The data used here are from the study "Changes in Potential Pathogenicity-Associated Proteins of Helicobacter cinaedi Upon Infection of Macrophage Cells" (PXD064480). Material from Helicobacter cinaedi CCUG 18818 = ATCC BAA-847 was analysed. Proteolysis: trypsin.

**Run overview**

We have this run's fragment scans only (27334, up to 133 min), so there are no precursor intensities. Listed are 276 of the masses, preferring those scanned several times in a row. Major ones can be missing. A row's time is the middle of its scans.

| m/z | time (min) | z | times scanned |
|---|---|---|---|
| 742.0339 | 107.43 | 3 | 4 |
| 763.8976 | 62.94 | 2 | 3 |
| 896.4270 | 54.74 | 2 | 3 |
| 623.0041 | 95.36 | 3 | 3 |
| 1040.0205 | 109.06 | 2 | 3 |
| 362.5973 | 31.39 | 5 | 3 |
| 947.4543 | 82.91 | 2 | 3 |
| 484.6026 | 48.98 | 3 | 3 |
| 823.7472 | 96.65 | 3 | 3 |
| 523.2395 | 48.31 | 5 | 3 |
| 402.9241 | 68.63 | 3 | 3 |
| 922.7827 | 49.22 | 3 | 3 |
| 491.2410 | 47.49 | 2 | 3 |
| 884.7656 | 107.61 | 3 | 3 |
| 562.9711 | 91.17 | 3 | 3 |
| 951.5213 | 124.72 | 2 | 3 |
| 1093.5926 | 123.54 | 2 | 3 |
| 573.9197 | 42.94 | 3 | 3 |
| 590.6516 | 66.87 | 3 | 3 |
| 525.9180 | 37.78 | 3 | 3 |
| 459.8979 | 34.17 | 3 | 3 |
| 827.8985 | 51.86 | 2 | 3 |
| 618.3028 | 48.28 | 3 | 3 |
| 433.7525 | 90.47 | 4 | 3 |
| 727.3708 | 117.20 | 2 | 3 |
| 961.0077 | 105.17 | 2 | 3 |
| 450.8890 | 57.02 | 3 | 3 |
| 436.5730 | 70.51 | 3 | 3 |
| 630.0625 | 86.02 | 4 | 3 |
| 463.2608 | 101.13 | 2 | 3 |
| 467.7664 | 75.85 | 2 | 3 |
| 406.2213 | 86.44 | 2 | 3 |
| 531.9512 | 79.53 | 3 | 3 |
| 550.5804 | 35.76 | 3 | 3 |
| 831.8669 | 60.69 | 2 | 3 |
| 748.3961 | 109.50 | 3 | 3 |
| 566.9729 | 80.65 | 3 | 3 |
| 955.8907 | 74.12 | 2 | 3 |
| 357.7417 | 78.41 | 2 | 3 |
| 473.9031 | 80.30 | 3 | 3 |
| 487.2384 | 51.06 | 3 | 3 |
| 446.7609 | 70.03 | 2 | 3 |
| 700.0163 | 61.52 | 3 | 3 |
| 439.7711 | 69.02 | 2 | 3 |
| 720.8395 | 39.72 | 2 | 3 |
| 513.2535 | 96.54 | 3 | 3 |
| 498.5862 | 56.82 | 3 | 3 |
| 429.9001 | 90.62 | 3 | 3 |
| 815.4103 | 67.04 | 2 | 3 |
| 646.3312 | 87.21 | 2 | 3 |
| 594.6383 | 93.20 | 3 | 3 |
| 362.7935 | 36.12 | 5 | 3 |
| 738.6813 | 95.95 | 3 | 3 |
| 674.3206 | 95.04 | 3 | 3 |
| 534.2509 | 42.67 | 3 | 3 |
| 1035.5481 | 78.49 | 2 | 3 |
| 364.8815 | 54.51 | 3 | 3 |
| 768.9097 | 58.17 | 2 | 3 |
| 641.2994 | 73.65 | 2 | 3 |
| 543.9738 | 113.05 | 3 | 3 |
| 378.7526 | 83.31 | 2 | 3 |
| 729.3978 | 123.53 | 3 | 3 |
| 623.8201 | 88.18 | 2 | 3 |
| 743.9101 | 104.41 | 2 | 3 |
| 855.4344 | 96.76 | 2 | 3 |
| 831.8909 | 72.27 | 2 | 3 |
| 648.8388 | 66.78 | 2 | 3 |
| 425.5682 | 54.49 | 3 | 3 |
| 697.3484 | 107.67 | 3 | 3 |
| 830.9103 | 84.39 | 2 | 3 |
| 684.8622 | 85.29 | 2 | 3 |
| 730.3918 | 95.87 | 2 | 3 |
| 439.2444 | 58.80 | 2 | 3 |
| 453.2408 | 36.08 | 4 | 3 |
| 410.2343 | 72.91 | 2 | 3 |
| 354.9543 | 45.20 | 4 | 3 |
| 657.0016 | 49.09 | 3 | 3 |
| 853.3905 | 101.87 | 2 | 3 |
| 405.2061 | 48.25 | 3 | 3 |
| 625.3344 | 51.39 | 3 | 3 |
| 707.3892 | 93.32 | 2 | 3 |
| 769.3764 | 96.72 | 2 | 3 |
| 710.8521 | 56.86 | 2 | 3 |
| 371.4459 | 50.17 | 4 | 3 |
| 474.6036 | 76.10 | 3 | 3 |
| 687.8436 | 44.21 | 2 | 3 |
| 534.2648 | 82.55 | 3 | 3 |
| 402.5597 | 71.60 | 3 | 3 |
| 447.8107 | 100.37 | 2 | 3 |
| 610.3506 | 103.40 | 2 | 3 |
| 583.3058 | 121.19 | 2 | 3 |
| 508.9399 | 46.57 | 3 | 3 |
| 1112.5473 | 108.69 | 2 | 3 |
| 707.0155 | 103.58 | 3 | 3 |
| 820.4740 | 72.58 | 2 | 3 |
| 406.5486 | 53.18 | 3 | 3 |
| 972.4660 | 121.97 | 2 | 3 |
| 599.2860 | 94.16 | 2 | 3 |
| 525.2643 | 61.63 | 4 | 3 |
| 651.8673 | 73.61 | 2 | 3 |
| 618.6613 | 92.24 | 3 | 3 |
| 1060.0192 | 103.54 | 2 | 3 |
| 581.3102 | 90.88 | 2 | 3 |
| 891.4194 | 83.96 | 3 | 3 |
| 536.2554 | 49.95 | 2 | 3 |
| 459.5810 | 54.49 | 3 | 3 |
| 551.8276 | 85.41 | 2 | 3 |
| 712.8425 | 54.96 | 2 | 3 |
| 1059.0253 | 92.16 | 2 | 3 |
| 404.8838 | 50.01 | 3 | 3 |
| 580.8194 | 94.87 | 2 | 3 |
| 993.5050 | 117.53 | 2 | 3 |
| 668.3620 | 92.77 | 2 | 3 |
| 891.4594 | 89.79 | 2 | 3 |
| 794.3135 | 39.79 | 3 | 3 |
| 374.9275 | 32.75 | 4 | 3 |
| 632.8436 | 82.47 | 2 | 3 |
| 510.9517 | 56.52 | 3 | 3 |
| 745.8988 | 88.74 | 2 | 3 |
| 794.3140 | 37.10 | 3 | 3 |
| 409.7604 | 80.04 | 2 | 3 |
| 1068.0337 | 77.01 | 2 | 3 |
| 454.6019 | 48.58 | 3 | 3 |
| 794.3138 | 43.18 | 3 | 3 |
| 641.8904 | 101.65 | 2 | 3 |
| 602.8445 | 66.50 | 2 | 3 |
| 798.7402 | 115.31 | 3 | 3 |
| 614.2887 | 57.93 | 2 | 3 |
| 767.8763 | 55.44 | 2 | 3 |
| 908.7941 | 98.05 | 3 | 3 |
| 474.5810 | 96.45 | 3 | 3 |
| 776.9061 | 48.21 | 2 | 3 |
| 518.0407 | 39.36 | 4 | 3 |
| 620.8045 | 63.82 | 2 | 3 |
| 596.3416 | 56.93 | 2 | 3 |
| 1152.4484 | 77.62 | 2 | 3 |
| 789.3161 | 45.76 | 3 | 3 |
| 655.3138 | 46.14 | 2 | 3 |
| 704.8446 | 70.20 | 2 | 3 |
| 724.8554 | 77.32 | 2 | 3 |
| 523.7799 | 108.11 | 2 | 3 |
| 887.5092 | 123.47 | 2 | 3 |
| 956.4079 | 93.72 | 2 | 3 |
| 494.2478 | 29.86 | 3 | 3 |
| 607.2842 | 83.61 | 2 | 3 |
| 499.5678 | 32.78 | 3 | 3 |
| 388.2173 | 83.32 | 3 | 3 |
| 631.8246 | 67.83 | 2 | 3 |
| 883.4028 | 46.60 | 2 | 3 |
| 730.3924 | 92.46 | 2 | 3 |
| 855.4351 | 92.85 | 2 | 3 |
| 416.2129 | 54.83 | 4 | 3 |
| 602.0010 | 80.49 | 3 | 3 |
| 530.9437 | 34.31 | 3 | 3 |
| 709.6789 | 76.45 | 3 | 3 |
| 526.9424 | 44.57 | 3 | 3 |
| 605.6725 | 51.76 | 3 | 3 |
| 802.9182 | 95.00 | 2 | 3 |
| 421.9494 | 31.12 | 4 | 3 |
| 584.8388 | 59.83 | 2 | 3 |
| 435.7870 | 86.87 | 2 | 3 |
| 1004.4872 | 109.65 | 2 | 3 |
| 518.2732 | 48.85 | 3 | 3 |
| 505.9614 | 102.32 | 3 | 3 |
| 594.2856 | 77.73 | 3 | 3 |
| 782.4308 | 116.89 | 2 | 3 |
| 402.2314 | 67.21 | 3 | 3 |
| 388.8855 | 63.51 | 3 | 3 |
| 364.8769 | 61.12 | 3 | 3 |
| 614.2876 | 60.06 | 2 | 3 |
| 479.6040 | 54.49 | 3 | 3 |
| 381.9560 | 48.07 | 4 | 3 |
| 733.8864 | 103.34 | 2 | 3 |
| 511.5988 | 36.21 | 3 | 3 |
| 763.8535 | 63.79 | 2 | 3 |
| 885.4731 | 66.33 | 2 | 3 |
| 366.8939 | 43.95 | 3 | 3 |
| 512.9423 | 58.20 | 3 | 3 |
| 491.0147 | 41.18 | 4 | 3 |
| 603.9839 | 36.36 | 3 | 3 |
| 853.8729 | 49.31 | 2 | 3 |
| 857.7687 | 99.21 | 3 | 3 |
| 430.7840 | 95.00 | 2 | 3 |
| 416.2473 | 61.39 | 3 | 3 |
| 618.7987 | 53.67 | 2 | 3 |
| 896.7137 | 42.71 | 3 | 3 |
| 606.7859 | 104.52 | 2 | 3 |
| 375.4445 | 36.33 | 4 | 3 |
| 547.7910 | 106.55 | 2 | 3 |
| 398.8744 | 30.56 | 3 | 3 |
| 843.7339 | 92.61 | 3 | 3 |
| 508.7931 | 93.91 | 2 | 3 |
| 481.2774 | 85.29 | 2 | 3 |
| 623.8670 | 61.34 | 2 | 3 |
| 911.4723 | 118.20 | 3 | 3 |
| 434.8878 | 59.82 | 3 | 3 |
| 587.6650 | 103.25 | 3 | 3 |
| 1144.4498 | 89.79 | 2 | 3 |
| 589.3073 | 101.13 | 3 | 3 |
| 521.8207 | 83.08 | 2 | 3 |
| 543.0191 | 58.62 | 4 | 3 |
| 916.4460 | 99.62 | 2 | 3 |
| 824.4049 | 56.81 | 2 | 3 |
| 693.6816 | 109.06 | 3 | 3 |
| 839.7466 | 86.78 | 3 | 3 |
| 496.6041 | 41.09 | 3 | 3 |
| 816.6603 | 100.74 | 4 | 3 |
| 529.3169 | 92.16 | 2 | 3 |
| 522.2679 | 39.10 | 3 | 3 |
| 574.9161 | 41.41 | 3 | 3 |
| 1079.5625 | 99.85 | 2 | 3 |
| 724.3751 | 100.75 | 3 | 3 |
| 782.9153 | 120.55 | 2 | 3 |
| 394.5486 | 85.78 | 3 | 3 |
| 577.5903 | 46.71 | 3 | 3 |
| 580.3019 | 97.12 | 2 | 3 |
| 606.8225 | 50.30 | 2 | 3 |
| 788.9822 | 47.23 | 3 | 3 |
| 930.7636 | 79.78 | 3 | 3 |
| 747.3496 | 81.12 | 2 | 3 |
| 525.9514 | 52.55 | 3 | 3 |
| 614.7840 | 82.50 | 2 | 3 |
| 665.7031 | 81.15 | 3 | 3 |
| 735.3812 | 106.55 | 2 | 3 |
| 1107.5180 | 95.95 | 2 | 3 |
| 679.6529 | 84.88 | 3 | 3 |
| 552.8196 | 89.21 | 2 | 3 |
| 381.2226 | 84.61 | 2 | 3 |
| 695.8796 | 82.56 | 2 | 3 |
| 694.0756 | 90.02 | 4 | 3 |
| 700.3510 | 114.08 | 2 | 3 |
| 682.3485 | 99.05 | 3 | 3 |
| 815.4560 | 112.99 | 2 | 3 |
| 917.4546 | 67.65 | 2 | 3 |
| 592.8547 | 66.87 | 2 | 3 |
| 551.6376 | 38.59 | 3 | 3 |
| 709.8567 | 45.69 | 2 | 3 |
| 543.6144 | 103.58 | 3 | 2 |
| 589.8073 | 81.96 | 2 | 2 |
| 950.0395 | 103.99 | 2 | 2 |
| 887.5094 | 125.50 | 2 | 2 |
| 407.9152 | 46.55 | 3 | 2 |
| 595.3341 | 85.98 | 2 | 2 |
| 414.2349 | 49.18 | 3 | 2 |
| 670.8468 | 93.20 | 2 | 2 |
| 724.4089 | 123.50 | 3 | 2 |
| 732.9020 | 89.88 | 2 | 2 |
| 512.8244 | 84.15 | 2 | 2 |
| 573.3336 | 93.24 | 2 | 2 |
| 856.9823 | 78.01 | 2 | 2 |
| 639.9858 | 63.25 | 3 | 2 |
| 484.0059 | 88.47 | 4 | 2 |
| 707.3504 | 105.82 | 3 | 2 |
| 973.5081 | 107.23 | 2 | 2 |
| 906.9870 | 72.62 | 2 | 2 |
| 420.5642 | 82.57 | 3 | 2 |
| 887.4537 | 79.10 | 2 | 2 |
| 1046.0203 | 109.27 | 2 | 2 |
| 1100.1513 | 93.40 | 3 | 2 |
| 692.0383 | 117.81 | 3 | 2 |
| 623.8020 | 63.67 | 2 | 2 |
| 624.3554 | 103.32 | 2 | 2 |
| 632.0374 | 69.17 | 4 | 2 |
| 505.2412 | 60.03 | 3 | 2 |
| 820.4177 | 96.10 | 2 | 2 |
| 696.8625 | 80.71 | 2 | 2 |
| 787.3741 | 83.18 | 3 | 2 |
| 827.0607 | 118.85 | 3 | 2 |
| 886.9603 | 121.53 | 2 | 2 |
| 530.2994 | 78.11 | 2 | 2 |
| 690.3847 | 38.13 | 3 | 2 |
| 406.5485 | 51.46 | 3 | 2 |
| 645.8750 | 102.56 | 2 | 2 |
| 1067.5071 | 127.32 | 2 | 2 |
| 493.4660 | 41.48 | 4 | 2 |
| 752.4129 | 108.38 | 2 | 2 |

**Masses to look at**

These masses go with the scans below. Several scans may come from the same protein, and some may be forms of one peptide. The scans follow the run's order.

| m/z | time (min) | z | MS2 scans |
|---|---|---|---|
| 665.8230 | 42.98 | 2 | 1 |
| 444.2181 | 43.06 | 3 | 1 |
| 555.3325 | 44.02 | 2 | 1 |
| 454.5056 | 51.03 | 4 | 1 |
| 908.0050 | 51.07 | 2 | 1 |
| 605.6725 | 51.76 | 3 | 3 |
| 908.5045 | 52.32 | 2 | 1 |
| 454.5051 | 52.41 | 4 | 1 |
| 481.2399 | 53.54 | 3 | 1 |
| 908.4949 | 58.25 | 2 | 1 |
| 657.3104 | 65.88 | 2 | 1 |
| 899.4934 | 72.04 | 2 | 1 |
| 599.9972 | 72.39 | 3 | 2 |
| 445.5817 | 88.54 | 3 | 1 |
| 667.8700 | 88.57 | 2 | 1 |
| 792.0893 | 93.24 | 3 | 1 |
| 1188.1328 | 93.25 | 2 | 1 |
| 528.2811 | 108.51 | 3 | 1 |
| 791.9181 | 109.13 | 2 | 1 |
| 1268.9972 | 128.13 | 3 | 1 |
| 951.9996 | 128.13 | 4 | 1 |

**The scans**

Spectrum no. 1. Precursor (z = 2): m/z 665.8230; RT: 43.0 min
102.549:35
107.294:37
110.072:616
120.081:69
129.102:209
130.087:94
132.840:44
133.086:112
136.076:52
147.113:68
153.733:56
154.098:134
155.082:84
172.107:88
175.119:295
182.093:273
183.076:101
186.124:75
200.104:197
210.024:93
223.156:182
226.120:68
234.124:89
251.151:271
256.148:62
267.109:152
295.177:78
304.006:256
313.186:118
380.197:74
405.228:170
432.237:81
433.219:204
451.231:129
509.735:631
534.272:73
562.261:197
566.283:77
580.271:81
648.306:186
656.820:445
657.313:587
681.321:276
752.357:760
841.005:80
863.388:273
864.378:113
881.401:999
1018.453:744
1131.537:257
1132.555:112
Fragment ions: y1 = 175.12; y3 = 451.23; y4 = 580.27; y5 = 681.32; y6 = 752.36; y7 = 881.40; y8 = 1018.45; y8^2+ = 509.74; y9 = 1131.54; y9^2+ = 566.28; b2 = 200.10; b3 = 313.19; y7-NH3 = 864.38; b2-H2O = 182.09; b2-NH3 = 183.08; b3-H2O = 295.18; b4-H2O = 432.24; b4-NH3 = 433.22; b5-NH3 = 562.26; b8-NH3 = 863.39; a2 = 172.11; p-H2O^2+ = 656.82; p-NH3^2+ = 657.31; internal LH-CO = 223.16; internal LH = 251.15; internal HE = 267.11; imm H = 110.07; imm F = 120.08
Peptide: QALHEATEFER (confident, 99%)

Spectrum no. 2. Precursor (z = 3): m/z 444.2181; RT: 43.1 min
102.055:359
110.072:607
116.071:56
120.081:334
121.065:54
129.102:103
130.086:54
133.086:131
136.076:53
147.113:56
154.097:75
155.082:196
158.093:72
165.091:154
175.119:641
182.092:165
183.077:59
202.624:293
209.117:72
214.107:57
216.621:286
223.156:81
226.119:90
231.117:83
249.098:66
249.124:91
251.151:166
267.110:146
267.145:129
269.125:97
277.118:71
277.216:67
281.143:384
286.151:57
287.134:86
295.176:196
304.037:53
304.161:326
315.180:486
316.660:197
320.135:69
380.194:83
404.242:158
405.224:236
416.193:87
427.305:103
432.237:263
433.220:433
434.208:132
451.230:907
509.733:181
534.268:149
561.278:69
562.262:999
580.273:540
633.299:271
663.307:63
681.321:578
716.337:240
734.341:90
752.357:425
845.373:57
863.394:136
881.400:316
Same neutral mass as scan 1, in a different charge state and at about the same time. Shared peaks include scan 1's y1, y3, y4, y5, y6, y7 and y8^2+.
Fragment ions: y1 = 175.12; y2 = 304.16; y3 = 451.23; y3^2+ = 226.12; y4 = 580.27; y5 = 681.32; y6 = 752.36; y7 = 881.40; y8^2+ = 509.73; y1-NH3 = 158.09; y2-H2O = 286.15; y2-NH3 = 287.13; y3-NH3 = 434.21; y5-H2O = 663.31; b2-H2O = 182.09; b2-NH3 = 183.08; b3-H2O = 295.18; b4-H2O = 432.24; b4-NH3 = 433.22; b4-H2O^2+ = 216.62; b5-H2O = 561.28; b5-NH3 = 562.26; b5-H2O^2+ = 281.14; b6-NH3 = 633.30; b6-H2O^2+ = 316.66; b7-NH3 = 734.34; b8-NH3 = 863.39; internal LH-CO = 223.16; internal HE-H2O = 249.10; internal EF-CO = 249.12; internal LH = 251.15; internal HE = 267.11; internal EF = 277.12; internal LHE = 380.19; imm E = 102.06; imm H = 110.07; imm F = 120.08
Peptide: QALHEATEFER (confident, 99%)

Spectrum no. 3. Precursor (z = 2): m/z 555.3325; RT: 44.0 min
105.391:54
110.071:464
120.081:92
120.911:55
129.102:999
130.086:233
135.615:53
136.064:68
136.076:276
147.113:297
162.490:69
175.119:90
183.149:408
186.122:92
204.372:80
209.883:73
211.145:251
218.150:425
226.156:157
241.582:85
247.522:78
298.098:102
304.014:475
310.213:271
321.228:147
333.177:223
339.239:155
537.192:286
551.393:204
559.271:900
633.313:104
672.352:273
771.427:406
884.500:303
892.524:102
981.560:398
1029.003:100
Fragment ions: y1 = 147.11; y2 = 218.15; y3 = 333.18; y5 = 559.27; y6 = 672.35; y7 = 771.43; y8 = 884.50; y9 = 981.56; b2 = 226.16; b3 = 339.24; b5 = 551.39; b8 = 892.52; y1-H2O = 129.10; y1-NH3 = 130.09; b3-H2O = 321.23; internal PI-CO = 183.15; internal PI = 211.15; internal PIV = 310.21
Peptide: KPIVLPEDAK (confident, 99%)

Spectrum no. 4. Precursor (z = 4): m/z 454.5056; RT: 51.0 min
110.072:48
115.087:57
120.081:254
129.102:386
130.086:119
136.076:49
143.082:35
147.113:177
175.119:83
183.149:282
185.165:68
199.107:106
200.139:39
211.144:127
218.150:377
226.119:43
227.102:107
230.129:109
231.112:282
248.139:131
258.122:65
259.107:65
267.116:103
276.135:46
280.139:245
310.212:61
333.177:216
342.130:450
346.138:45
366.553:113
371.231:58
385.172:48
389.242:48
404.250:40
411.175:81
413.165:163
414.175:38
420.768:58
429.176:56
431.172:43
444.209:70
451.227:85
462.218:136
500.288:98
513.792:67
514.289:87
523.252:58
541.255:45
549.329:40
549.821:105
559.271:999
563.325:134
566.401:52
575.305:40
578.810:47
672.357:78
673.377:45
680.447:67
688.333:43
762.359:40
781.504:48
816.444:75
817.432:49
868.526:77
Compared with scan 3, this peptide measures about 705.34 Da heavier. The peaks in common include scan 3's y1, y2, y3, y5 and y6.
Fragment ions: y1 = 147.11; y2 = 218.15; y3 = 333.18; y4 = 462.22; y5 = 559.27; y5^2+ = 280.14; y6 = 672.36; b2 = 276.14; y1-H2O = 129.10; y1-NH3 = 130.09; y2-H2O = 200.14; y4-H2O = 444.21; b2-H2O = 258.12; b2-NH3 = 259.11; b3-NH3 = 346.14; b9-H2O^2+ = 513.79; b10-H2O^2+ = 563.33; a2 = 248.14; internal PI-CO = 183.15; internal PE-CO = 199.11; internal PI = 211.14; internal PE = 227.10; internal PIV = 310.21; internal PED = 342.13; internal PEDA = 413.17; imm F = 120.08
Peptide: QFSTNKKPIVLPEDAK (fairly confident, 90%)

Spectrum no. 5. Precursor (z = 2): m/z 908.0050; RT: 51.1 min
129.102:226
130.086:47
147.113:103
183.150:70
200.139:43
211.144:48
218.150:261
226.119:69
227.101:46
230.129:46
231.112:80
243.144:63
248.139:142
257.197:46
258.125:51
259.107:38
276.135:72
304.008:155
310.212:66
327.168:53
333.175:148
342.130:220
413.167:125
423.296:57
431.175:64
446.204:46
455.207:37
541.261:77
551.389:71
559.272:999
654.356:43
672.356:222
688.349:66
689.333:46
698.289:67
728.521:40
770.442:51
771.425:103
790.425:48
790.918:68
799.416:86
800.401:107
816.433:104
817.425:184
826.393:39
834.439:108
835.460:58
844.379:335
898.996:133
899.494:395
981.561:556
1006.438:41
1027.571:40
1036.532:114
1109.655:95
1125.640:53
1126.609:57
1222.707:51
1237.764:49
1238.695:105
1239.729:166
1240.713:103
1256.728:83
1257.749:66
The same neutral mass as scan 4, at another charge and at about the same time. Shared peaks include scan 4's b2, y1, y2, y3, y5 and y6.
Fragment ions: y1 = 147.11; y2 = 218.15; y3 = 333.18; y5 = 559.27; y6 = 672.36; y7 = 771.43; y9 = 981.56; y10 = 1109.66; y14^2+ = 770.44; b2 = 276.14; b7 = 834.44; b11 = 1256.73; y1-H2O = 129.10; y1-NH3 = 130.09; y2-H2O = 200.14; y5-H2O = 541.26; y15-NH3^2+ = 835.46; b2-H2O = 258.13; b2-NH3 = 259.11; b4-H2O = 446.20; b7-H2O = 816.43; b7-NH3 = 817.43; b10-H2O = 1125.64; b14-H2O^2+ = 790.43; b14-NH3^2+ = 790.92; a2 = 248.14; p-H2O^2+ = 899.00; p-NH3^2+ = 899.49; internal PI-CO = 183.15; internal PI = 211.14; internal PE = 227.10; internal NK = 243.14; internal KK = 257.20; internal PIV = 310.21; internal PED = 342.13; internal PEDA = 413.17; internal PIVL = 423.30
Peptide: QFSTNKKPIVLPEDAK (confident, 99%)

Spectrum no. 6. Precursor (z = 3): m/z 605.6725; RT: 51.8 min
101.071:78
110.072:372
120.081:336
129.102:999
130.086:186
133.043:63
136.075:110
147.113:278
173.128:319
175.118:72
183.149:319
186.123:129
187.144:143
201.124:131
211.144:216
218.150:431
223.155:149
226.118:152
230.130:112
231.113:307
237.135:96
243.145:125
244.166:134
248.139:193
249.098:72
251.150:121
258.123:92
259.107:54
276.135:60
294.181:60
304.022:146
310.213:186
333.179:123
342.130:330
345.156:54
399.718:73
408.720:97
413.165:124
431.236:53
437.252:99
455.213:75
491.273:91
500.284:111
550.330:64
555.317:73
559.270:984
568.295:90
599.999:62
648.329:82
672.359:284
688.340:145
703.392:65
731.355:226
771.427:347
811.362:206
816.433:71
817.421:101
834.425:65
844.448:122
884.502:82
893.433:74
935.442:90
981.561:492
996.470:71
Same neutral mass as scan 5, at another charge. Shared peaks include that scan's b2, y1, y2, y3, y5, y6, y7 and y9.
Fragment ions: y1 = 147.11; y2 = 218.15; y3 = 333.18; y5 = 559.27; y6 = 672.36; y7 = 771.43; y8 = 884.50; y9 = 981.56; b2 = 276.14; y1-H2O = 129.10; y1-NH3 = 130.09; y2-NH3 = 201.12; b2-H2O = 258.12; b2-NH3 = 259.11; b3-H2O = 345.16; b6-H2O = 688.34; b7-H2O = 816.43; b7-NH3 = 817.42; b7-H2O^2+ = 408.72; a1 = 101.07; a2 = 248.14; p-NH3^3+ = 600.00; internal PI-CO = 183.15; internal PI = 211.14; internal NK = 243.15; internal PIV = 310.21; internal PED = 342.13; internal PEDA = 413.17; internal LPED = 455.21; imm F = 120.08
Peptide: QFSTNKKPIVLPEDAK (confident, 99%)

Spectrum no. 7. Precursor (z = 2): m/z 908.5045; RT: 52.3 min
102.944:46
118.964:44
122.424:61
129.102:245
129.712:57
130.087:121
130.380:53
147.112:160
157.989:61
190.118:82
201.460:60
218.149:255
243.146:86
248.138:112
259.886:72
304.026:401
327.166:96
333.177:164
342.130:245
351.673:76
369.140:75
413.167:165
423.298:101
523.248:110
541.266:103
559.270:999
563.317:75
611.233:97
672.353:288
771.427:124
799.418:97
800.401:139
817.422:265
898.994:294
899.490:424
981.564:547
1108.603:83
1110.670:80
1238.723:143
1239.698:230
Fragment ions: y1 = 147.11; y2 = 218.15; y3 = 333.18; y5 = 559.27; y6 = 672.35; y7 = 771.43; y9 = 981.56; b14^2+ = 799.42; y1-H2O = 129.10; y1-NH3 = 130.09; y5-H2O = 541.27; b7-NH3 = 817.42; b10-H2O^2+ = 563.32; b11-H2O = 1238.72; b11-NH3 = 1239.70; a2 = 248.14; p-H2O^2+ = 898.99; p-NH3^2+ = 899.49; internal NK = 243.15; internal PED = 342.13; internal PEDA = 413.17; internal PIVL = 423.30
Peptide: QFSTNKKPIVLPEDAK selected as M+1 (fairly confident, 90%)

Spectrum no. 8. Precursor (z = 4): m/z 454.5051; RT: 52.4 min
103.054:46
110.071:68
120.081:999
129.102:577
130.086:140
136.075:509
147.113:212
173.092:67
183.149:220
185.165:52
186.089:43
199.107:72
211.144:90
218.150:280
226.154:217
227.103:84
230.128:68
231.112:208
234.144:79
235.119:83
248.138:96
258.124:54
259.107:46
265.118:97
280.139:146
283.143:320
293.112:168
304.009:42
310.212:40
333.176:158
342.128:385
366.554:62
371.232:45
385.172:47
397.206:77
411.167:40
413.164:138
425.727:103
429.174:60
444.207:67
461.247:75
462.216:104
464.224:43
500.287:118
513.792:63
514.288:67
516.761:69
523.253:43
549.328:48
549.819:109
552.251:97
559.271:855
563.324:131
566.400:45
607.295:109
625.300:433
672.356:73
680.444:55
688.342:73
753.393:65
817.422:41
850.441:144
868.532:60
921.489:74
The same precursor as scan 4. The peaks in common include that scan's y1, y2, y3, y4, y5, y5^2+ and y6.
Fragment ions: y1 = 147.11; y2 = 218.15; y3 = 333.18; y4 = 462.22; y5 = 559.27; y5^2+ = 280.14; y6 = 672.36; y1-H2O = 129.10; y1-NH3 = 130.09; y4-H2O = 444.21; b2-H2O = 258.12; b2-NH3 = 259.11; b6-H2O = 688.34; b7-NH3 = 817.42; b9-H2O^2+ = 513.79; b10-H2O^2+ = 563.32; a2 = 248.14; internal PIV = 310.21; internal PED = 342.13; internal PEDA = 413.16; imm F = 120.08
Peptide: QFSTNKKPIVLPEDAK (fairly confident, 90%)
Another precursor seems to contribute: FYEAPKPMYSK, charge 3, m/z 454.23; its peaks: y2 = 234.14; y3 = 397.21; y5 = 625.30; y6 = 753.39; y7 = 850.44; y8 = 921.49

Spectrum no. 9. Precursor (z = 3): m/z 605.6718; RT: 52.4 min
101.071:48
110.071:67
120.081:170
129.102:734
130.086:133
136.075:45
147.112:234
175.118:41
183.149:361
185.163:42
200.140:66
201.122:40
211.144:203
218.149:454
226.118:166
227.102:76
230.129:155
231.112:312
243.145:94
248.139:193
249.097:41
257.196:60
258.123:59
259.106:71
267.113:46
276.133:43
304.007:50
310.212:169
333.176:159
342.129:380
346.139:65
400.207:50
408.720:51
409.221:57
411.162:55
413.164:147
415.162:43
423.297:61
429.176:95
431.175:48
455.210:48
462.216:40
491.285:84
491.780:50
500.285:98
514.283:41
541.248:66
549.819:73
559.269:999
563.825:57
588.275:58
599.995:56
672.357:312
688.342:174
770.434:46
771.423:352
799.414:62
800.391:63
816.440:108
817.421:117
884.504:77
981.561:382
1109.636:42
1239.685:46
The same neutral mass as scan 4, at another charge. Recurring here: scan 4's b2, y1, y2, y3, y4, y5 and y6.
Fragment ions: y1 = 147.11; y2 = 218.15; y3 = 333.18; y4 = 462.22; y5 = 559.27; y6 = 672.36; y7 = 771.42; y8 = 884.50; y9 = 981.56; y9^2+ = 491.29; y10 = 1109.64; y14^2+ = 770.43; b2 = 276.13; y1-H2O = 129.10; y1-NH3 = 130.09; y2-H2O = 200.14; y2-NH3 = 201.12; b2-H2O = 258.12; b2-NH3 = 259.11; b3-NH3 = 346.14; b6-H2O = 688.34; b7-H2O = 816.44; b7-NH3 = 817.42; b7-H2O^2+ = 408.72; b9-NH3^2+ = 514.28; b10-NH3^2+ = 563.83; a1 = 101.07; a2 = 248.14; p-NH3^3+ = 600.00; internal PI-CO = 183.15; internal PI = 211.14; internal PE = 227.10; internal NK = 243.15; internal KK = 257.20; internal PIV = 310.21; internal PED = 342.13; internal PEDA = 413.16; internal PIVL = 423.30; internal LPED = 455.21; imm F = 120.08
Peptide: QFSTNKKPIVLPEDAK (confident, 99%)

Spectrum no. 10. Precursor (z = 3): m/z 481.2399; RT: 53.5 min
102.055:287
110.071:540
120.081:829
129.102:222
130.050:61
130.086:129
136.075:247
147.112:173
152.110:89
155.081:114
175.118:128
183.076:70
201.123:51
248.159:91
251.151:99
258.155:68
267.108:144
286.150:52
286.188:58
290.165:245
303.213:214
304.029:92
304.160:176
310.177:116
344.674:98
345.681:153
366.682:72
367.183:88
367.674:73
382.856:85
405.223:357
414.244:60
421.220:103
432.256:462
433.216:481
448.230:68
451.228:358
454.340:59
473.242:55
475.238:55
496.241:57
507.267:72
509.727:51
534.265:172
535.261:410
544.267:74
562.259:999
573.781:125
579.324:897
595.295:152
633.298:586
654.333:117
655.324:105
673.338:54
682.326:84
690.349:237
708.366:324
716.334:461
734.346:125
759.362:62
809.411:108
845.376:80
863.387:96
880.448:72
Fragment ions: y1 = 147.11; y2 = 303.21; y2^2+ = 152.11; y3 = 432.26; y4 = 579.32; y4^2+ = 290.17; y5 = 708.37; y6 = 809.41; y7 = 880.45; y9^2+ = 573.78; y9^3+ = 382.86; b2 = 183.08; b4 = 433.22; b5 = 562.26; b6 = 633.30; b7 = 734.35; b7^2+ = 367.67; b8 = 863.39; y1-H2O = 129.10; y1-NH3 = 130.09; y2-NH3 = 286.19; y3-H2O = 414.24; y5-H2O = 690.35; y5-H2O^2+ = 345.68; y8-H2O^2+ = 496.24; b7-H2O = 716.33; b8-H2O = 845.38; a2 = 155.08; a4 = 405.22; a5 = 534.27; p-H2O^3+ = 475.24; internal LH = 251.15; internal ER-CO = 258.16; internal HE = 267.11; internal ER = 286.15; internal ALHE = 451.23; imm E = 102.06; imm H = 110.07; imm F = 120.08
Peptide: [-17.0265]-QALHEATEFERK (confident, 99%)

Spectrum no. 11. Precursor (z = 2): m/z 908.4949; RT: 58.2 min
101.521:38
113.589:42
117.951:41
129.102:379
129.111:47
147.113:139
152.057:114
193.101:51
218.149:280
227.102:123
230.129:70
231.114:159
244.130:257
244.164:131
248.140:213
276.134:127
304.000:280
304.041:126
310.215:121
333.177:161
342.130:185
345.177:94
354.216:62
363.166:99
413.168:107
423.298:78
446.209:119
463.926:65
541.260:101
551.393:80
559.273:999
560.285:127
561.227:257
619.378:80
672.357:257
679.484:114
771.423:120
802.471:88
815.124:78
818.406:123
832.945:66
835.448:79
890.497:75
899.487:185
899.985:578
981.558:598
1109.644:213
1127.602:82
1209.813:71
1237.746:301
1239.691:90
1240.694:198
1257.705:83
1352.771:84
Against scan 6, the neutral mass is about 0.98 Da heavier. Shared peaks include scan 6's b2, y1, y2, y3, y5, y6, y7 and y9.
Fragment ions: y1 = 147.11; y2 = 218.15; y3 = 333.18; y5 = 559.27; y6 = 672.36; y7 = 771.42; y9 = 981.56; y10 = 1109.64; y11 = 1237.75; y11^2+ = 619.38; y12 = 1352.77; b2 = 276.13; b3 = 363.17; b11 = 1257.71; b15^2+ = 835.45; y1-H2O = 129.10; y5-H2O = 541.26; b4-H2O = 446.21; b5-H2O = 561.23; b7-NH3 = 818.41; b10-NH3 = 1127.60; b11-H2O = 1239.69; b11-NH3 = 1240.69; a2 = 248.14; p-H2O^2+ = 899.49; p-NH3^2+ = 899.99; internal PE = 227.10; internal N[+0.9840]K = 244.13; internal PED = 342.13; internal TN[+0.9840]K = 345.18; internal PEDA = 413.17; internal PIVL = 423.30
Peptide: QFSTN[+0.9840]KKPIVLPEDAK (confident, 99%)

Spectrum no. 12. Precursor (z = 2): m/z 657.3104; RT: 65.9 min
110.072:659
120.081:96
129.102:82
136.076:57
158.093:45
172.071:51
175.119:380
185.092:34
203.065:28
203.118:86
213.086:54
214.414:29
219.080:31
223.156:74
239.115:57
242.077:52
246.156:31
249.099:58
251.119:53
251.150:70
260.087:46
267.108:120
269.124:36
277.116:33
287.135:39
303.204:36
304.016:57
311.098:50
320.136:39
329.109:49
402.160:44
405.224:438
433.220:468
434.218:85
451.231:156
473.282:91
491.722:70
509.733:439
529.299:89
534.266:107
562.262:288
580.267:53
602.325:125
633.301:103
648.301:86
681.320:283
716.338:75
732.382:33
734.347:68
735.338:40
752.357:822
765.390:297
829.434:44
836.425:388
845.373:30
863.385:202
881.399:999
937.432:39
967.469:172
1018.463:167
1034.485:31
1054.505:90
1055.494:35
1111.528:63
Relative to scan 1, the neutral mass is about 17.03 Da lighter. Recurring here: scan 1's y1, y3, y4, y5, y6, y7, y8 and y8^2+.
Fragment ions: y1 = 175.12; y3 = 451.23; y4 = 580.27; y5 = 681.32; y6 = 752.36; y7 = 881.40; y8 = 1018.46; y8^2+ = 509.73; b4 = 433.22; b5 = 562.26; b6 = 633.30; b7 = 734.35; b8 = 863.39; y1-NH3 = 158.09; y2-NH3 = 287.14; b7-H2O = 716.34; b8-H2O = 845.37; a4 = 405.22; a5 = 534.27; p-H2O^2+ = 648.30; internal LH-CO = 223.16; internal HE-CO = 239.12; internal HE-H2O = 249.10; internal LH = 251.15; internal HE = 267.11; internal EF = 277.12; imm H = 110.07; imm F = 120.08
Peptide: [-17.0265]-QALHEATEFER (confident, 99%)

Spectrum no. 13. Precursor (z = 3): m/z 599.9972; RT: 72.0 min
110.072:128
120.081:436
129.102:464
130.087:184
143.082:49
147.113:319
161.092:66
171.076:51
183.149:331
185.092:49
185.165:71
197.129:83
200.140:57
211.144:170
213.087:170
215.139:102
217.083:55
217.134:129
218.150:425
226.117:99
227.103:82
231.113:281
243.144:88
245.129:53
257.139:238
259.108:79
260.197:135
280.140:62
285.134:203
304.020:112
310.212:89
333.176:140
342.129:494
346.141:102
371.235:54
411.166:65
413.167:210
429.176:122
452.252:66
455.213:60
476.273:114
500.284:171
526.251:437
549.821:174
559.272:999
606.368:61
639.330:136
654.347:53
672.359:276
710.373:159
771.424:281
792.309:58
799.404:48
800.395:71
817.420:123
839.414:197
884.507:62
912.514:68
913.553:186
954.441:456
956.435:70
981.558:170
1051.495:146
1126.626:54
Compared with scan 8, this peptide measures about 17.02 Da lighter. Recurring here: that scan's y1, y2, y3, y5, y5^2+ and y6.
Fragment ions: y1 = 147.11; y2 = 218.15; y3 = 333.18; y5 = 559.27; y5^2+ = 280.14; y6 = 672.36; y7 = 771.42; y8 = 884.51; y9 = 981.56; b2 = 259.11; b3 = 346.14; b7 = 817.42; b10 = 1126.63; y1-H2O = 129.10; y1-NH3 = 130.09; y2-H2O = 200.14; y6-H2O = 654.35; b4-H2O = 429.18; b7-H2O = 799.40; b7-NH3 = 800.40; a2 = 231.11; internal PIV = 310.21; internal PED = 342.13; internal PEDA = 413.17; internal LPED = 455.21; imm F = 120.08
Peptide: [-17.0265]-QFSTNKKPIVLPEDAK (confident, 99%)
Another precursor seems to contribute: FPDEAYSELK, charge 2, m/z 599.79; its peaks: b2 = 245.13; y2 = 260.20; y4 = 476.27; y5 = 639.33; y6 = 710.37; y7 = 839.41; y8 = 954.44; y9 = 1051.50

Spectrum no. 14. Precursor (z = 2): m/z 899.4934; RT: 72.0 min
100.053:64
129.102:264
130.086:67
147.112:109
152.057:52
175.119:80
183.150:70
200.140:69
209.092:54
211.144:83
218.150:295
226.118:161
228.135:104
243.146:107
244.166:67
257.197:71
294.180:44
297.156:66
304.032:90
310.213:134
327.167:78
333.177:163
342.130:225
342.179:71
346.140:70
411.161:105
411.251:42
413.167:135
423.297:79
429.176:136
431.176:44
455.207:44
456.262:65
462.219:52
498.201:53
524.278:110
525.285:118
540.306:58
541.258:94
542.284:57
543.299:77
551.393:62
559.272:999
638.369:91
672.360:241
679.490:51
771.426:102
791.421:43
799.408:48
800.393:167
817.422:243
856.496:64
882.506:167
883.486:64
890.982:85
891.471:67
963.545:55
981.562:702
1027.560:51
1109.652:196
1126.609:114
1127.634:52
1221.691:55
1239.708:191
The same neutral mass as scan 13, at another charge and at about the same time. The peaks in common include scan 13's b7, y1, y2, y3, y5, y6, y7 and y9.
Fragment ions: y1 = 147.11; y2 = 218.15; y3 = 333.18; y4 = 462.22; y5 = 559.27; y6 = 672.36; y7 = 771.43; y9 = 981.56; y10 = 1109.65; b3 = 346.14; b7 = 817.42; b9 = 1027.56; b11 = 1239.71; y1-H2O = 129.10; y1-NH3 = 130.09; y2-H2O = 200.14; y5-H2O = 541.26; y9-H2O = 963.55; b4-H2O = 429.18; b7-H2O = 799.41; b7-NH3 = 800.39; b11-H2O = 1221.69; p-NH3^2+ = 890.98; internal PI-CO = 183.15; internal PI = 211.14; internal NK = 243.15; internal KK = 257.20; internal PIV = 310.21; internal PED = 342.13; internal PEDA = 413.17; internal PIVL = 423.30
Peptide: [-17.0265]-QFSTNKKPIVLPEDAK (confident, 99%)

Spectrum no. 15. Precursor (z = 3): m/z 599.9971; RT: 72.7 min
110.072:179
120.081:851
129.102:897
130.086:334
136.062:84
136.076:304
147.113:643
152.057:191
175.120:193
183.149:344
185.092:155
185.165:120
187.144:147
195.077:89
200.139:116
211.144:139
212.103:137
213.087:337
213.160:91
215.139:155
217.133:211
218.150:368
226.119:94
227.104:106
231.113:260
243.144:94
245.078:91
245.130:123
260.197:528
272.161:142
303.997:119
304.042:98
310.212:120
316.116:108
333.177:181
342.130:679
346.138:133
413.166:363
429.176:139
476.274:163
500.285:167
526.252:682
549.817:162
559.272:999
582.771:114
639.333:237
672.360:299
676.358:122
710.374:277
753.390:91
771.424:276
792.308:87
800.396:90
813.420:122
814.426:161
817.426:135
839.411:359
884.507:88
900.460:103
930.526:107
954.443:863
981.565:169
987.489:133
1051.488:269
Same precursor as scan 13. Recurring here: that scan's y1, y2, y3, y5, y6, y7, y8 and y9.
Fragment ions: y1 = 147.11; y2 = 218.15; y3 = 333.18; y5 = 559.27; y6 = 672.36; y7 = 771.42; y8 = 884.51; y9 = 981.57; b3 = 346.14; b7 = 817.43; y1-H2O = 129.10; y1-NH3 = 130.09; y2-H2O = 200.14; b4-H2O = 429.18; b7-NH3 = 800.40; a2 = 231.11; internal PIV = 310.21; internal EDA = 316.12; internal PED = 342.13; internal PEDA = 413.17; imm F = 120.08
Peptide: [-17.0265]-QFSTNKKPIVLPEDAK (confident, 99%)

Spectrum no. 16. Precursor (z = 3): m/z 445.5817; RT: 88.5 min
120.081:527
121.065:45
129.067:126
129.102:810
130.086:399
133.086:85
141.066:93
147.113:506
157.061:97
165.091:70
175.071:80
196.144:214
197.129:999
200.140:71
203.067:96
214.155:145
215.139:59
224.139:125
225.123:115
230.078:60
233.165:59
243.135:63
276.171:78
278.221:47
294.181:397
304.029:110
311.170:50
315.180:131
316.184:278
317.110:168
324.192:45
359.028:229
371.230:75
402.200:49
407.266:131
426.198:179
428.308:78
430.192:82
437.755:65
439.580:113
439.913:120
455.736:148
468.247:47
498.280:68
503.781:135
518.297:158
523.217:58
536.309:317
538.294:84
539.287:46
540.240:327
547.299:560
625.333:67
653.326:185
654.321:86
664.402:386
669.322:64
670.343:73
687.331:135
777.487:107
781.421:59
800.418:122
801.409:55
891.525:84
Fragment ions: y1 = 147.11; y2 = 294.18; y3 = 407.27; y4 = 536.31; y5 = 664.40; y6 = 777.49; y7 = 891.53; y8^2+ = 503.78; y9^2+ = 547.30; y1-H2O = 129.10; y1-NH3 = 130.09; y2-H2O = 276.17; y4-H2O = 518.30; y5-NH3^2+ = 324.19; y7-NH3^2+ = 437.76; y9-H2O^2+ = 538.29; b2-H2O = 224.14; b2-NH3 = 225.12; b3-H2O = 311.17; b4-H2O = 426.20; b5-H2O = 540.24; b6-H2O = 653.33; b7-H2O = 781.42; b8-H2O^2+ = 455.74; a2 = 214.16; p-H2O^3+ = 439.58; internal SD-CO = 175.07; internal SD = 203.07; internal EI-CO = 215.14; internal DN = 230.08; internal EI = 243.14; internal SDN = 317.11; internal LKE = 371.23; internal LSDN = 430.19; imm F = 120.08; p-H2O^3+ isotope = 439.91
Peptide: QLSDNLKEIFK (confident, 99%)

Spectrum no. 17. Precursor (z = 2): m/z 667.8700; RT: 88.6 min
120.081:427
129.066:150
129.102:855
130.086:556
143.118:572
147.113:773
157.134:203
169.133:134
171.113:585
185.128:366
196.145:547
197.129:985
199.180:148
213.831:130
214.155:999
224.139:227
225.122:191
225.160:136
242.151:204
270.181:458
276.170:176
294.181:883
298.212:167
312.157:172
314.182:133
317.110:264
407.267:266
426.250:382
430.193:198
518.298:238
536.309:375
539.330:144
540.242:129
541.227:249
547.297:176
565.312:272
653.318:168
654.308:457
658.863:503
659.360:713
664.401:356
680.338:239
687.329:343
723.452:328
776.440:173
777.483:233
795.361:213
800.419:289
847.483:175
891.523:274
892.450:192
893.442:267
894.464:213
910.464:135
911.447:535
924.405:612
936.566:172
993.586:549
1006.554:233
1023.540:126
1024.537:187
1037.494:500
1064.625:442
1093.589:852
Same neutral mass as scan 16, in a different charge state and at about the same time. The peaks in common include that scan's y1, y2, y3, y4, y5, y6, y7 and y9^2+.
Fragment ions: y1 = 147.11; y2 = 294.18; y3 = 407.27; y4 = 536.31; y5 = 664.40; y6 = 777.48; y7 = 891.52; y8 = 1006.55; y9 = 1093.59; y9^2+ = 547.30; b2 = 242.15; y1-H2O = 129.10; y1-NH3 = 130.09; y2-H2O = 276.17; y4-H2O = 518.30; b2-H2O = 224.14; b2-NH3 = 225.12; b3-NH3 = 312.16; b5-H2O = 540.24; b5-NH3 = 541.23; b6-H2O = 653.32; b6-NH3 = 654.31; b8-H2O = 910.46; b8-NH3 = 911.45; b9-H2O = 1023.54; b9-NH3 = 1024.54; a2 = 214.16; p-H2O^2+ = 658.86; p-NH3^2+ = 659.36; internal SDN = 317.11; internal LSDN = 430.19; imm F = 120.08
Peptide: QLSDNLKEIFK (confident, 99%)

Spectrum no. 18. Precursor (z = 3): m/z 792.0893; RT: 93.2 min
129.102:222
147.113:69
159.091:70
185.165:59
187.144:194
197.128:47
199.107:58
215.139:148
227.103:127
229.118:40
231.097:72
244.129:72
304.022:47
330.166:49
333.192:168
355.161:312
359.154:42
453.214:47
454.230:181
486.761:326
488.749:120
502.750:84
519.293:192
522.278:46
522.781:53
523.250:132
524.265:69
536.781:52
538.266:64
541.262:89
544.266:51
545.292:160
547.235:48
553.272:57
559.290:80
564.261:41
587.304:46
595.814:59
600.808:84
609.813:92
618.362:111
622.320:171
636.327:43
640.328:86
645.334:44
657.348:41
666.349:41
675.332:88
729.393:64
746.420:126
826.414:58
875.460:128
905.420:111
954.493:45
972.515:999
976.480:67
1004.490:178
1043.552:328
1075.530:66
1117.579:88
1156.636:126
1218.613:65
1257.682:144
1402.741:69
Fragment ions: y1 = 147.11; y2 = 333.19; y4 = 519.29; y5 = 618.36; y6 = 746.42; y7 = 875.46; y8 = 972.52; y8^2+ = 486.76; y9 = 1043.55; y9^2+ = 522.28; y10 = 1156.64; y11 = 1257.68; b2 = 244.13; b3 = 359.15; b5 = 547.24; b6 = 675.33; b8 = 905.42; b8^2+ = 453.21; b9 = 1004.49; b9^2+ = 502.75; b10 = 1117.58; b10^2+ = 559.29; b11 = 1218.61; b11^2+ = 609.81; b13 = 1402.74; y1-H2O = 129.10; y6-NH3 = 729.39; b2-NH3 = 227.10; b11-H2O^2+ = 600.81; b12-H2O^2+ = 657.35; internal IT-CO = 187.14; internal IT-H2O = 197.13; internal IT = 215.14; internal EV = 229.12; internal TE = 231.10; internal TEV = 330.17; internal PEQ = 355.16; internal PEQV = 454.23; internal PEQVS = 541.26; internal PEQVSV = 640.33; imm W = 159.09; y9^2+ isotope = 522.78
Peptide: KDDTSKTEVITLAPEQVSVWK (confident, 99%)

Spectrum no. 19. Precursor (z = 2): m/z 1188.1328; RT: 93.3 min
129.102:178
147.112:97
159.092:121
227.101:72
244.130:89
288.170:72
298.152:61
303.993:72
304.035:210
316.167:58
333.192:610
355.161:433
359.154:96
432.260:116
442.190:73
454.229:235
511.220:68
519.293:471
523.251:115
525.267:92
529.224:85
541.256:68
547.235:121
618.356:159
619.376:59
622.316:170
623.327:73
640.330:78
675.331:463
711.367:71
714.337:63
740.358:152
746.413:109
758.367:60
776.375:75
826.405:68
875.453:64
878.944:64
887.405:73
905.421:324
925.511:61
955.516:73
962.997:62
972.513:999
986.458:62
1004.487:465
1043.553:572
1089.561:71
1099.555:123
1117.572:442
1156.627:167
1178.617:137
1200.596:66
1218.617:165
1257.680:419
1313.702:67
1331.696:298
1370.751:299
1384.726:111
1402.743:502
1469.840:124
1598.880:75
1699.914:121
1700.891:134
Fragment ions: y1 = 147.11; y2 = 333.19; y3 = 432.26; y4 = 519.29; y5 = 618.36; y6 = 746.41; y7 = 875.45; y8 = 972.51; y9 = 1043.55; y10 = 1156.63; y11 = 1257.68; y12 = 1370.75; y13 = 1469.84; y14 = 1598.88; y15 = 1699.91; b2 = 244.13; b3 = 359.15; b5 = 547.24; b6 = 675.33; b7 = 776.38; b8 = 905.42; b9 = 1004.49; b10 = 1117.57; b11 = 1218.62; b12 = 1331.70; b13 = 1402.74; b16^2+ = 878.94; y1-H2O = 129.10; y2-NH3 = 316.17; b2-NH3 = 227.10; b4-H2O = 442.19; b5-H2O = 529.22; b7-H2O = 758.37; b8-H2O = 887.41; b10-H2O = 1099.56; b11-H2O = 1200.60; b12-H2O = 1313.70; b13-H2O = 1384.73; b18-H2O^2+ = 963.00; p-H2O^2+ = 1178.62; internal PEQ = 355.16; internal PEQV = 454.23; internal PEQVSV = 640.33; imm W = 159.09
Peptide: KDDTSKTEVITLAPEQVSVWK selected as M+1 (confident, 99%)

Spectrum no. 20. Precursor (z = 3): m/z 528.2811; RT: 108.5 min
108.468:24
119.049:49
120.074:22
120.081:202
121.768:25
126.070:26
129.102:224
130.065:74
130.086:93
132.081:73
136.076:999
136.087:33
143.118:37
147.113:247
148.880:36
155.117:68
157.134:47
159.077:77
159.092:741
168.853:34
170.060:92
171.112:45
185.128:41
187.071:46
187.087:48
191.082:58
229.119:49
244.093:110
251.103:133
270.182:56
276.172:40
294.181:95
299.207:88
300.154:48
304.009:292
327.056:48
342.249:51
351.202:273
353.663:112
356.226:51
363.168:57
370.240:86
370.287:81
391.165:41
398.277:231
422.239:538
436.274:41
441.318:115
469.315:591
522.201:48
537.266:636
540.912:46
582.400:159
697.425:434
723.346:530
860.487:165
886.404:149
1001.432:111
Fragment ions: y1 = 147.11; y2 = 294.18; y3 = 351.20; y4 = 422.24; y5 = 537.27; y6 = 723.35; y7 = 886.40; y8 = 1001.43; b3 = 299.21; b4 = 398.28; b5 = 469.32; b6 = 582.40; b7 = 697.43; b8 = 860.49; y1-H2O = 129.10; y1-NH3 = 130.09; y2-H2O = 276.17; y6-NH3^2+ = 353.66; a5 = 441.32; internal GI-CO = 143.12; internal AL-CO = 157.13; internal DA-CO = 159.08; internal GI = 171.11; internal AL = 185.13; internal DA = 187.07; internal LD = 229.12; internal DAG = 244.09; internal GIV = 270.18; internal ALD = 300.15; imm F = 120.08; imm Y = 136.08; imm W = 159.09
Peptide: KGIVALDYWDAGFK (confident, 99%)

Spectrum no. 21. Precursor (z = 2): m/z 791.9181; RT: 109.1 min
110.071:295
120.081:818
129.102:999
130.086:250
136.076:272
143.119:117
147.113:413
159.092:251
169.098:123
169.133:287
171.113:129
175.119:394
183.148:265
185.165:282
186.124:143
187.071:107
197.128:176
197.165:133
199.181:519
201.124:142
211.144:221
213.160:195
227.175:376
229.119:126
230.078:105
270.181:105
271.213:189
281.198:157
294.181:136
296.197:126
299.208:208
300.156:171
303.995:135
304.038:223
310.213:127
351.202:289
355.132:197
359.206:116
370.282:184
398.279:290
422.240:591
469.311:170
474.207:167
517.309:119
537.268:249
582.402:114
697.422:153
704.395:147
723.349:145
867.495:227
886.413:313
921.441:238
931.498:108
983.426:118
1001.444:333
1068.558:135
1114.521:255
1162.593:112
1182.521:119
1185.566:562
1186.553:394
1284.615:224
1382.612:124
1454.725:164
The same neutral mass as scan 20, in a different charge state. The peaks in common include that scan's y1, y2, y3, y4, y5, y6, y7 and y8.
Fragment ions: y1 = 147.11; y2 = 294.18; y3 = 351.20; y4 = 422.24; y5 = 537.27; y6 = 723.35; y7 = 886.41; y8 = 1001.44; y9 = 1114.52; y10 = 1185.57; y11 = 1284.62; y13 = 1454.73; b2 = 186.12; b3 = 299.21; b4 = 398.28; b5 = 469.31; b6 = 582.40; b7 = 697.42; y1-H2O = 129.10; y1-NH3 = 130.09; y8-H2O = 983.43; b2-NH3 = 169.10; b3-H2O = 281.20; a3 = 271.21; a4 = 370.28; internal GI-CO = 143.12; internal GI = 171.11; internal IV-CO = 185.17; internal DA = 187.07; internal LD-CO = 201.12; internal IV = 213.16; internal LD = 229.12; internal GIV = 270.18; internal ALD = 300.16; imm F = 120.08; imm Y = 136.08; imm W = 159.09
Peptide: KGIVALDYWDAGFK (confident, 99%)

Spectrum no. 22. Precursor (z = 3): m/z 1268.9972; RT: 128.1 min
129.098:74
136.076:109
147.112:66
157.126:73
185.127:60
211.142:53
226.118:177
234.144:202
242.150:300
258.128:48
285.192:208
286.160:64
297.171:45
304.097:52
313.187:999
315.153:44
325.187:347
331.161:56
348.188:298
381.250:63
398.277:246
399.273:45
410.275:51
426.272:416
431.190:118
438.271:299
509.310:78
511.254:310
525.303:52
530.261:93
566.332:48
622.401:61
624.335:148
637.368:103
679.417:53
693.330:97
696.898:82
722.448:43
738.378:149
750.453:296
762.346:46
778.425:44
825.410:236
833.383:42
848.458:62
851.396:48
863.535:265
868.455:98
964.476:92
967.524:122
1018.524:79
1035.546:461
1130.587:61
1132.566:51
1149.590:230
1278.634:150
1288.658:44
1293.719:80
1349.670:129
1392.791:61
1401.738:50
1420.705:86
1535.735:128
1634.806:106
Fragment ions: y1 = 147.11; y2 = 234.14; y3 = 348.19; y4 = 511.25; y5 = 624.34; y6 = 738.38; y7 = 825.41; y9 = 1035.55; y10 = 1149.59; y11 = 1278.63; y12 = 1349.67; y13 = 1420.71; y14 = 1535.74; y15 = 1634.81; b2 = 185.13; b3 = 242.15; b4 = 313.19; b5 = 426.27; b8 = 750.45; b9 = 863.54; b13 = 1293.72; b14 = 1392.79; y3-NH3 = 331.16; y9-NH3 = 1018.52; y10-NH3 = 1132.57; a4 = 285.19; a5 = 398.28; internal IP = 211.14; internal PQ = 226.12; internal PQV = 325.19; internal PFGE = 431.19; internal IPQV = 438.27; internal PLSNL = 525.30; internal PFGEV = 530.26; imm Y = 136.08
Peptide: AIGAIPQVLPFGEVYSALSTGVVDAAENPLSNLYNSK (confident, 99%)

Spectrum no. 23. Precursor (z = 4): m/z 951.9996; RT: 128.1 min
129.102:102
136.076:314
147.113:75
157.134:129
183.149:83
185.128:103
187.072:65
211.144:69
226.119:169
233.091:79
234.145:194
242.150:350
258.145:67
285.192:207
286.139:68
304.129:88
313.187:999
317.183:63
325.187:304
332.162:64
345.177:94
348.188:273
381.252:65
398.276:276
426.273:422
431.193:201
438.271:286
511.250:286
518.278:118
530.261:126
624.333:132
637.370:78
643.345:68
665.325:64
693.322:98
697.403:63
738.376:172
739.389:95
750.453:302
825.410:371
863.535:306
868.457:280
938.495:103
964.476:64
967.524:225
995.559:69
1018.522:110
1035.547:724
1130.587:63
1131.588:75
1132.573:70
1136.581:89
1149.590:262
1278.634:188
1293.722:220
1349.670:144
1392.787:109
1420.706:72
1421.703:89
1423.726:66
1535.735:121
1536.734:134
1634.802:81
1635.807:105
Same neutral mass as scan 22, at another charge and at about the same time. Recurring here: scan 22's y7, y9, y10, y11, y12, y13, y14 and y15.
Fragment ions: y1 = 147.11; y2 = 234.15; y3 = 348.19; y4 = 511.25; y5 = 624.33; y6 = 738.38; y7 = 825.41; y8 = 938.50; y9 = 1035.55; y9^2+ = 518.28; y10 = 1149.59; y11 = 1278.63; y12 = 1349.67; y13 = 1420.71; y14 = 1535.74; y15 = 1634.80; b2 = 185.13; b3 = 242.15; b4 = 313.19; b5 = 426.27; b8 = 750.45; b9 = 863.54; b13 = 1293.72; b14 = 1392.79; y1-H2O = 129.10; y9-NH3 = 1018.52; y10-H2O = 1131.59; y10-NH3 = 1132.57; a2 = 157.13; a4 = 285.19; a5 = 398.28; internal IP-CO = 183.15; internal GE = 187.07; internal IP = 211.14; internal PQ = 226.12; internal TGV = 258.15; internal GEV = 286.14; internal PQV = 325.19; internal STGV = 345.18; internal PFGE = 431.19; internal IPQV = 438.27; internal PFGEV = 530.26; internal PFGEVY = 693.32; imm Y = 136.08; y13 isotope = 1421.70; y14 isotope = 1536.73; y15 isotope = 1635.81
Peptide: AIGAIPQVLPFGEVYSALSTGVVDAAENPLSNLYNSK (confident, 99%)

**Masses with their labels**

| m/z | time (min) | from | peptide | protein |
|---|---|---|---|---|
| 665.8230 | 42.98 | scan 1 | QALHEATEFER | C4-dicarboxylate-binding periplasmic protein (A0AAI8MML4) |
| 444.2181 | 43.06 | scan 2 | QALHEATEFER | C4-dicarboxylate-binding periplasmic protein (A0AAI8MML4) |
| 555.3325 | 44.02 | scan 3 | KPIVLPEDAK | C4-dicarboxylate-binding periplasmic protein (A0AAI8MML4) |
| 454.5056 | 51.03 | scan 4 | QFSTNKKPIVLPEDAK | C4-dicarboxylate-binding periplasmic protein (A0AAI8MML4) |
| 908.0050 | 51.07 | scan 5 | QFSTNKKPIVLPEDAK | C4-dicarboxylate-binding periplasmic protein (A0AAI8MML4) |
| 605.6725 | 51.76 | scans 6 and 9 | QFSTNKKPIVLPEDAK | C4-dicarboxylate-binding periplasmic protein (A0AAI8MML4) |
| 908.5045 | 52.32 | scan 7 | QFSTNKKPIVLPEDAK selected as M+1 | C4-dicarboxylate-binding periplasmic protein (A0AAI8MML4) |
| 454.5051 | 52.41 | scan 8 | QFSTNKKPIVLPEDAK | C4-dicarboxylate-binding periplasmic protein (A0AAI8MML4) |
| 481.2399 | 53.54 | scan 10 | [-17.0265]-QALHEATEFERK | C4-dicarboxylate-binding periplasmic protein (A0AAI8MML4) |
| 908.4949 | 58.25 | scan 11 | QFSTN[+0.9840]KKPIVLPEDAK | C4-dicarboxylate-binding periplasmic protein (A0AAI8MML4) |
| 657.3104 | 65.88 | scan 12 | [-17.0265]-QALHEATEFER | C4-dicarboxylate-binding periplasmic protein (A0AAI8MML4) |
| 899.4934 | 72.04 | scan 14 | [-17.0265]-QFSTNKKPIVLPEDAK | C4-dicarboxylate-binding periplasmic protein (A0AAI8MML4) |
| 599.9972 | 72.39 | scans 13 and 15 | [-17.0265]-QFSTNKKPIVLPEDAK | C4-dicarboxylate-binding periplasmic protein (A0AAI8MML4) |
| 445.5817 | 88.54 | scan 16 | QLSDNLKEIFK | C4-dicarboxylate-binding periplasmic protein (A0AAI8MML4) |
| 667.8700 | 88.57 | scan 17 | QLSDNLKEIFK | C4-dicarboxylate-binding periplasmic protein (A0AAI8MML4) |
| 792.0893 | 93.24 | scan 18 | KDDTSKTEVITLAPEQVSVWK | C4-dicarboxylate-binding periplasmic protein (A0AAI8MML4) |
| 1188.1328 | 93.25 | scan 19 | KDDTSKTEVITLAPEQVSVWK selected as M+1 | C4-dicarboxylate-binding periplasmic protein (A0AAI8MML4) |
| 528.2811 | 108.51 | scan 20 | KGIVALDYWDAGFK | C4-dicarboxylate-binding periplasmic protein (A0AAI8MML4) |
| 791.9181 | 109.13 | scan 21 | KGIVALDYWDAGFK | C4-dicarboxylate-binding periplasmic protein (A0AAI8MML4) |
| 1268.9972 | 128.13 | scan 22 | AIGAIPQVLPFGEVYSALSTGVVDAAENPLSNLYNSK | C4-dicarboxylate-binding periplasmic protein (A0AAI8MML4) |
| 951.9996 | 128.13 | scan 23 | AIGAIPQVLPFGEVYSALSTGVVDAAENPLSNLYNSK | C4-dicarboxylate-binding periplasmic protein (A0AAI8MML4) |

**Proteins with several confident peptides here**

- Scans 1, 2, 3, 4, 5, 6, 7, 8, 9, 10, 11, 12, 13, 14, 15, 16, 17, 18, 19, 20, 21, 22 and 23: 8 peptides of C4-dicarboxylate-binding periplasmic protein (HCBAA847_1063, A0AAI8MML4). These scans cover residues 140-169, 187-223, 252-274 and 289-309 of its 335 residues.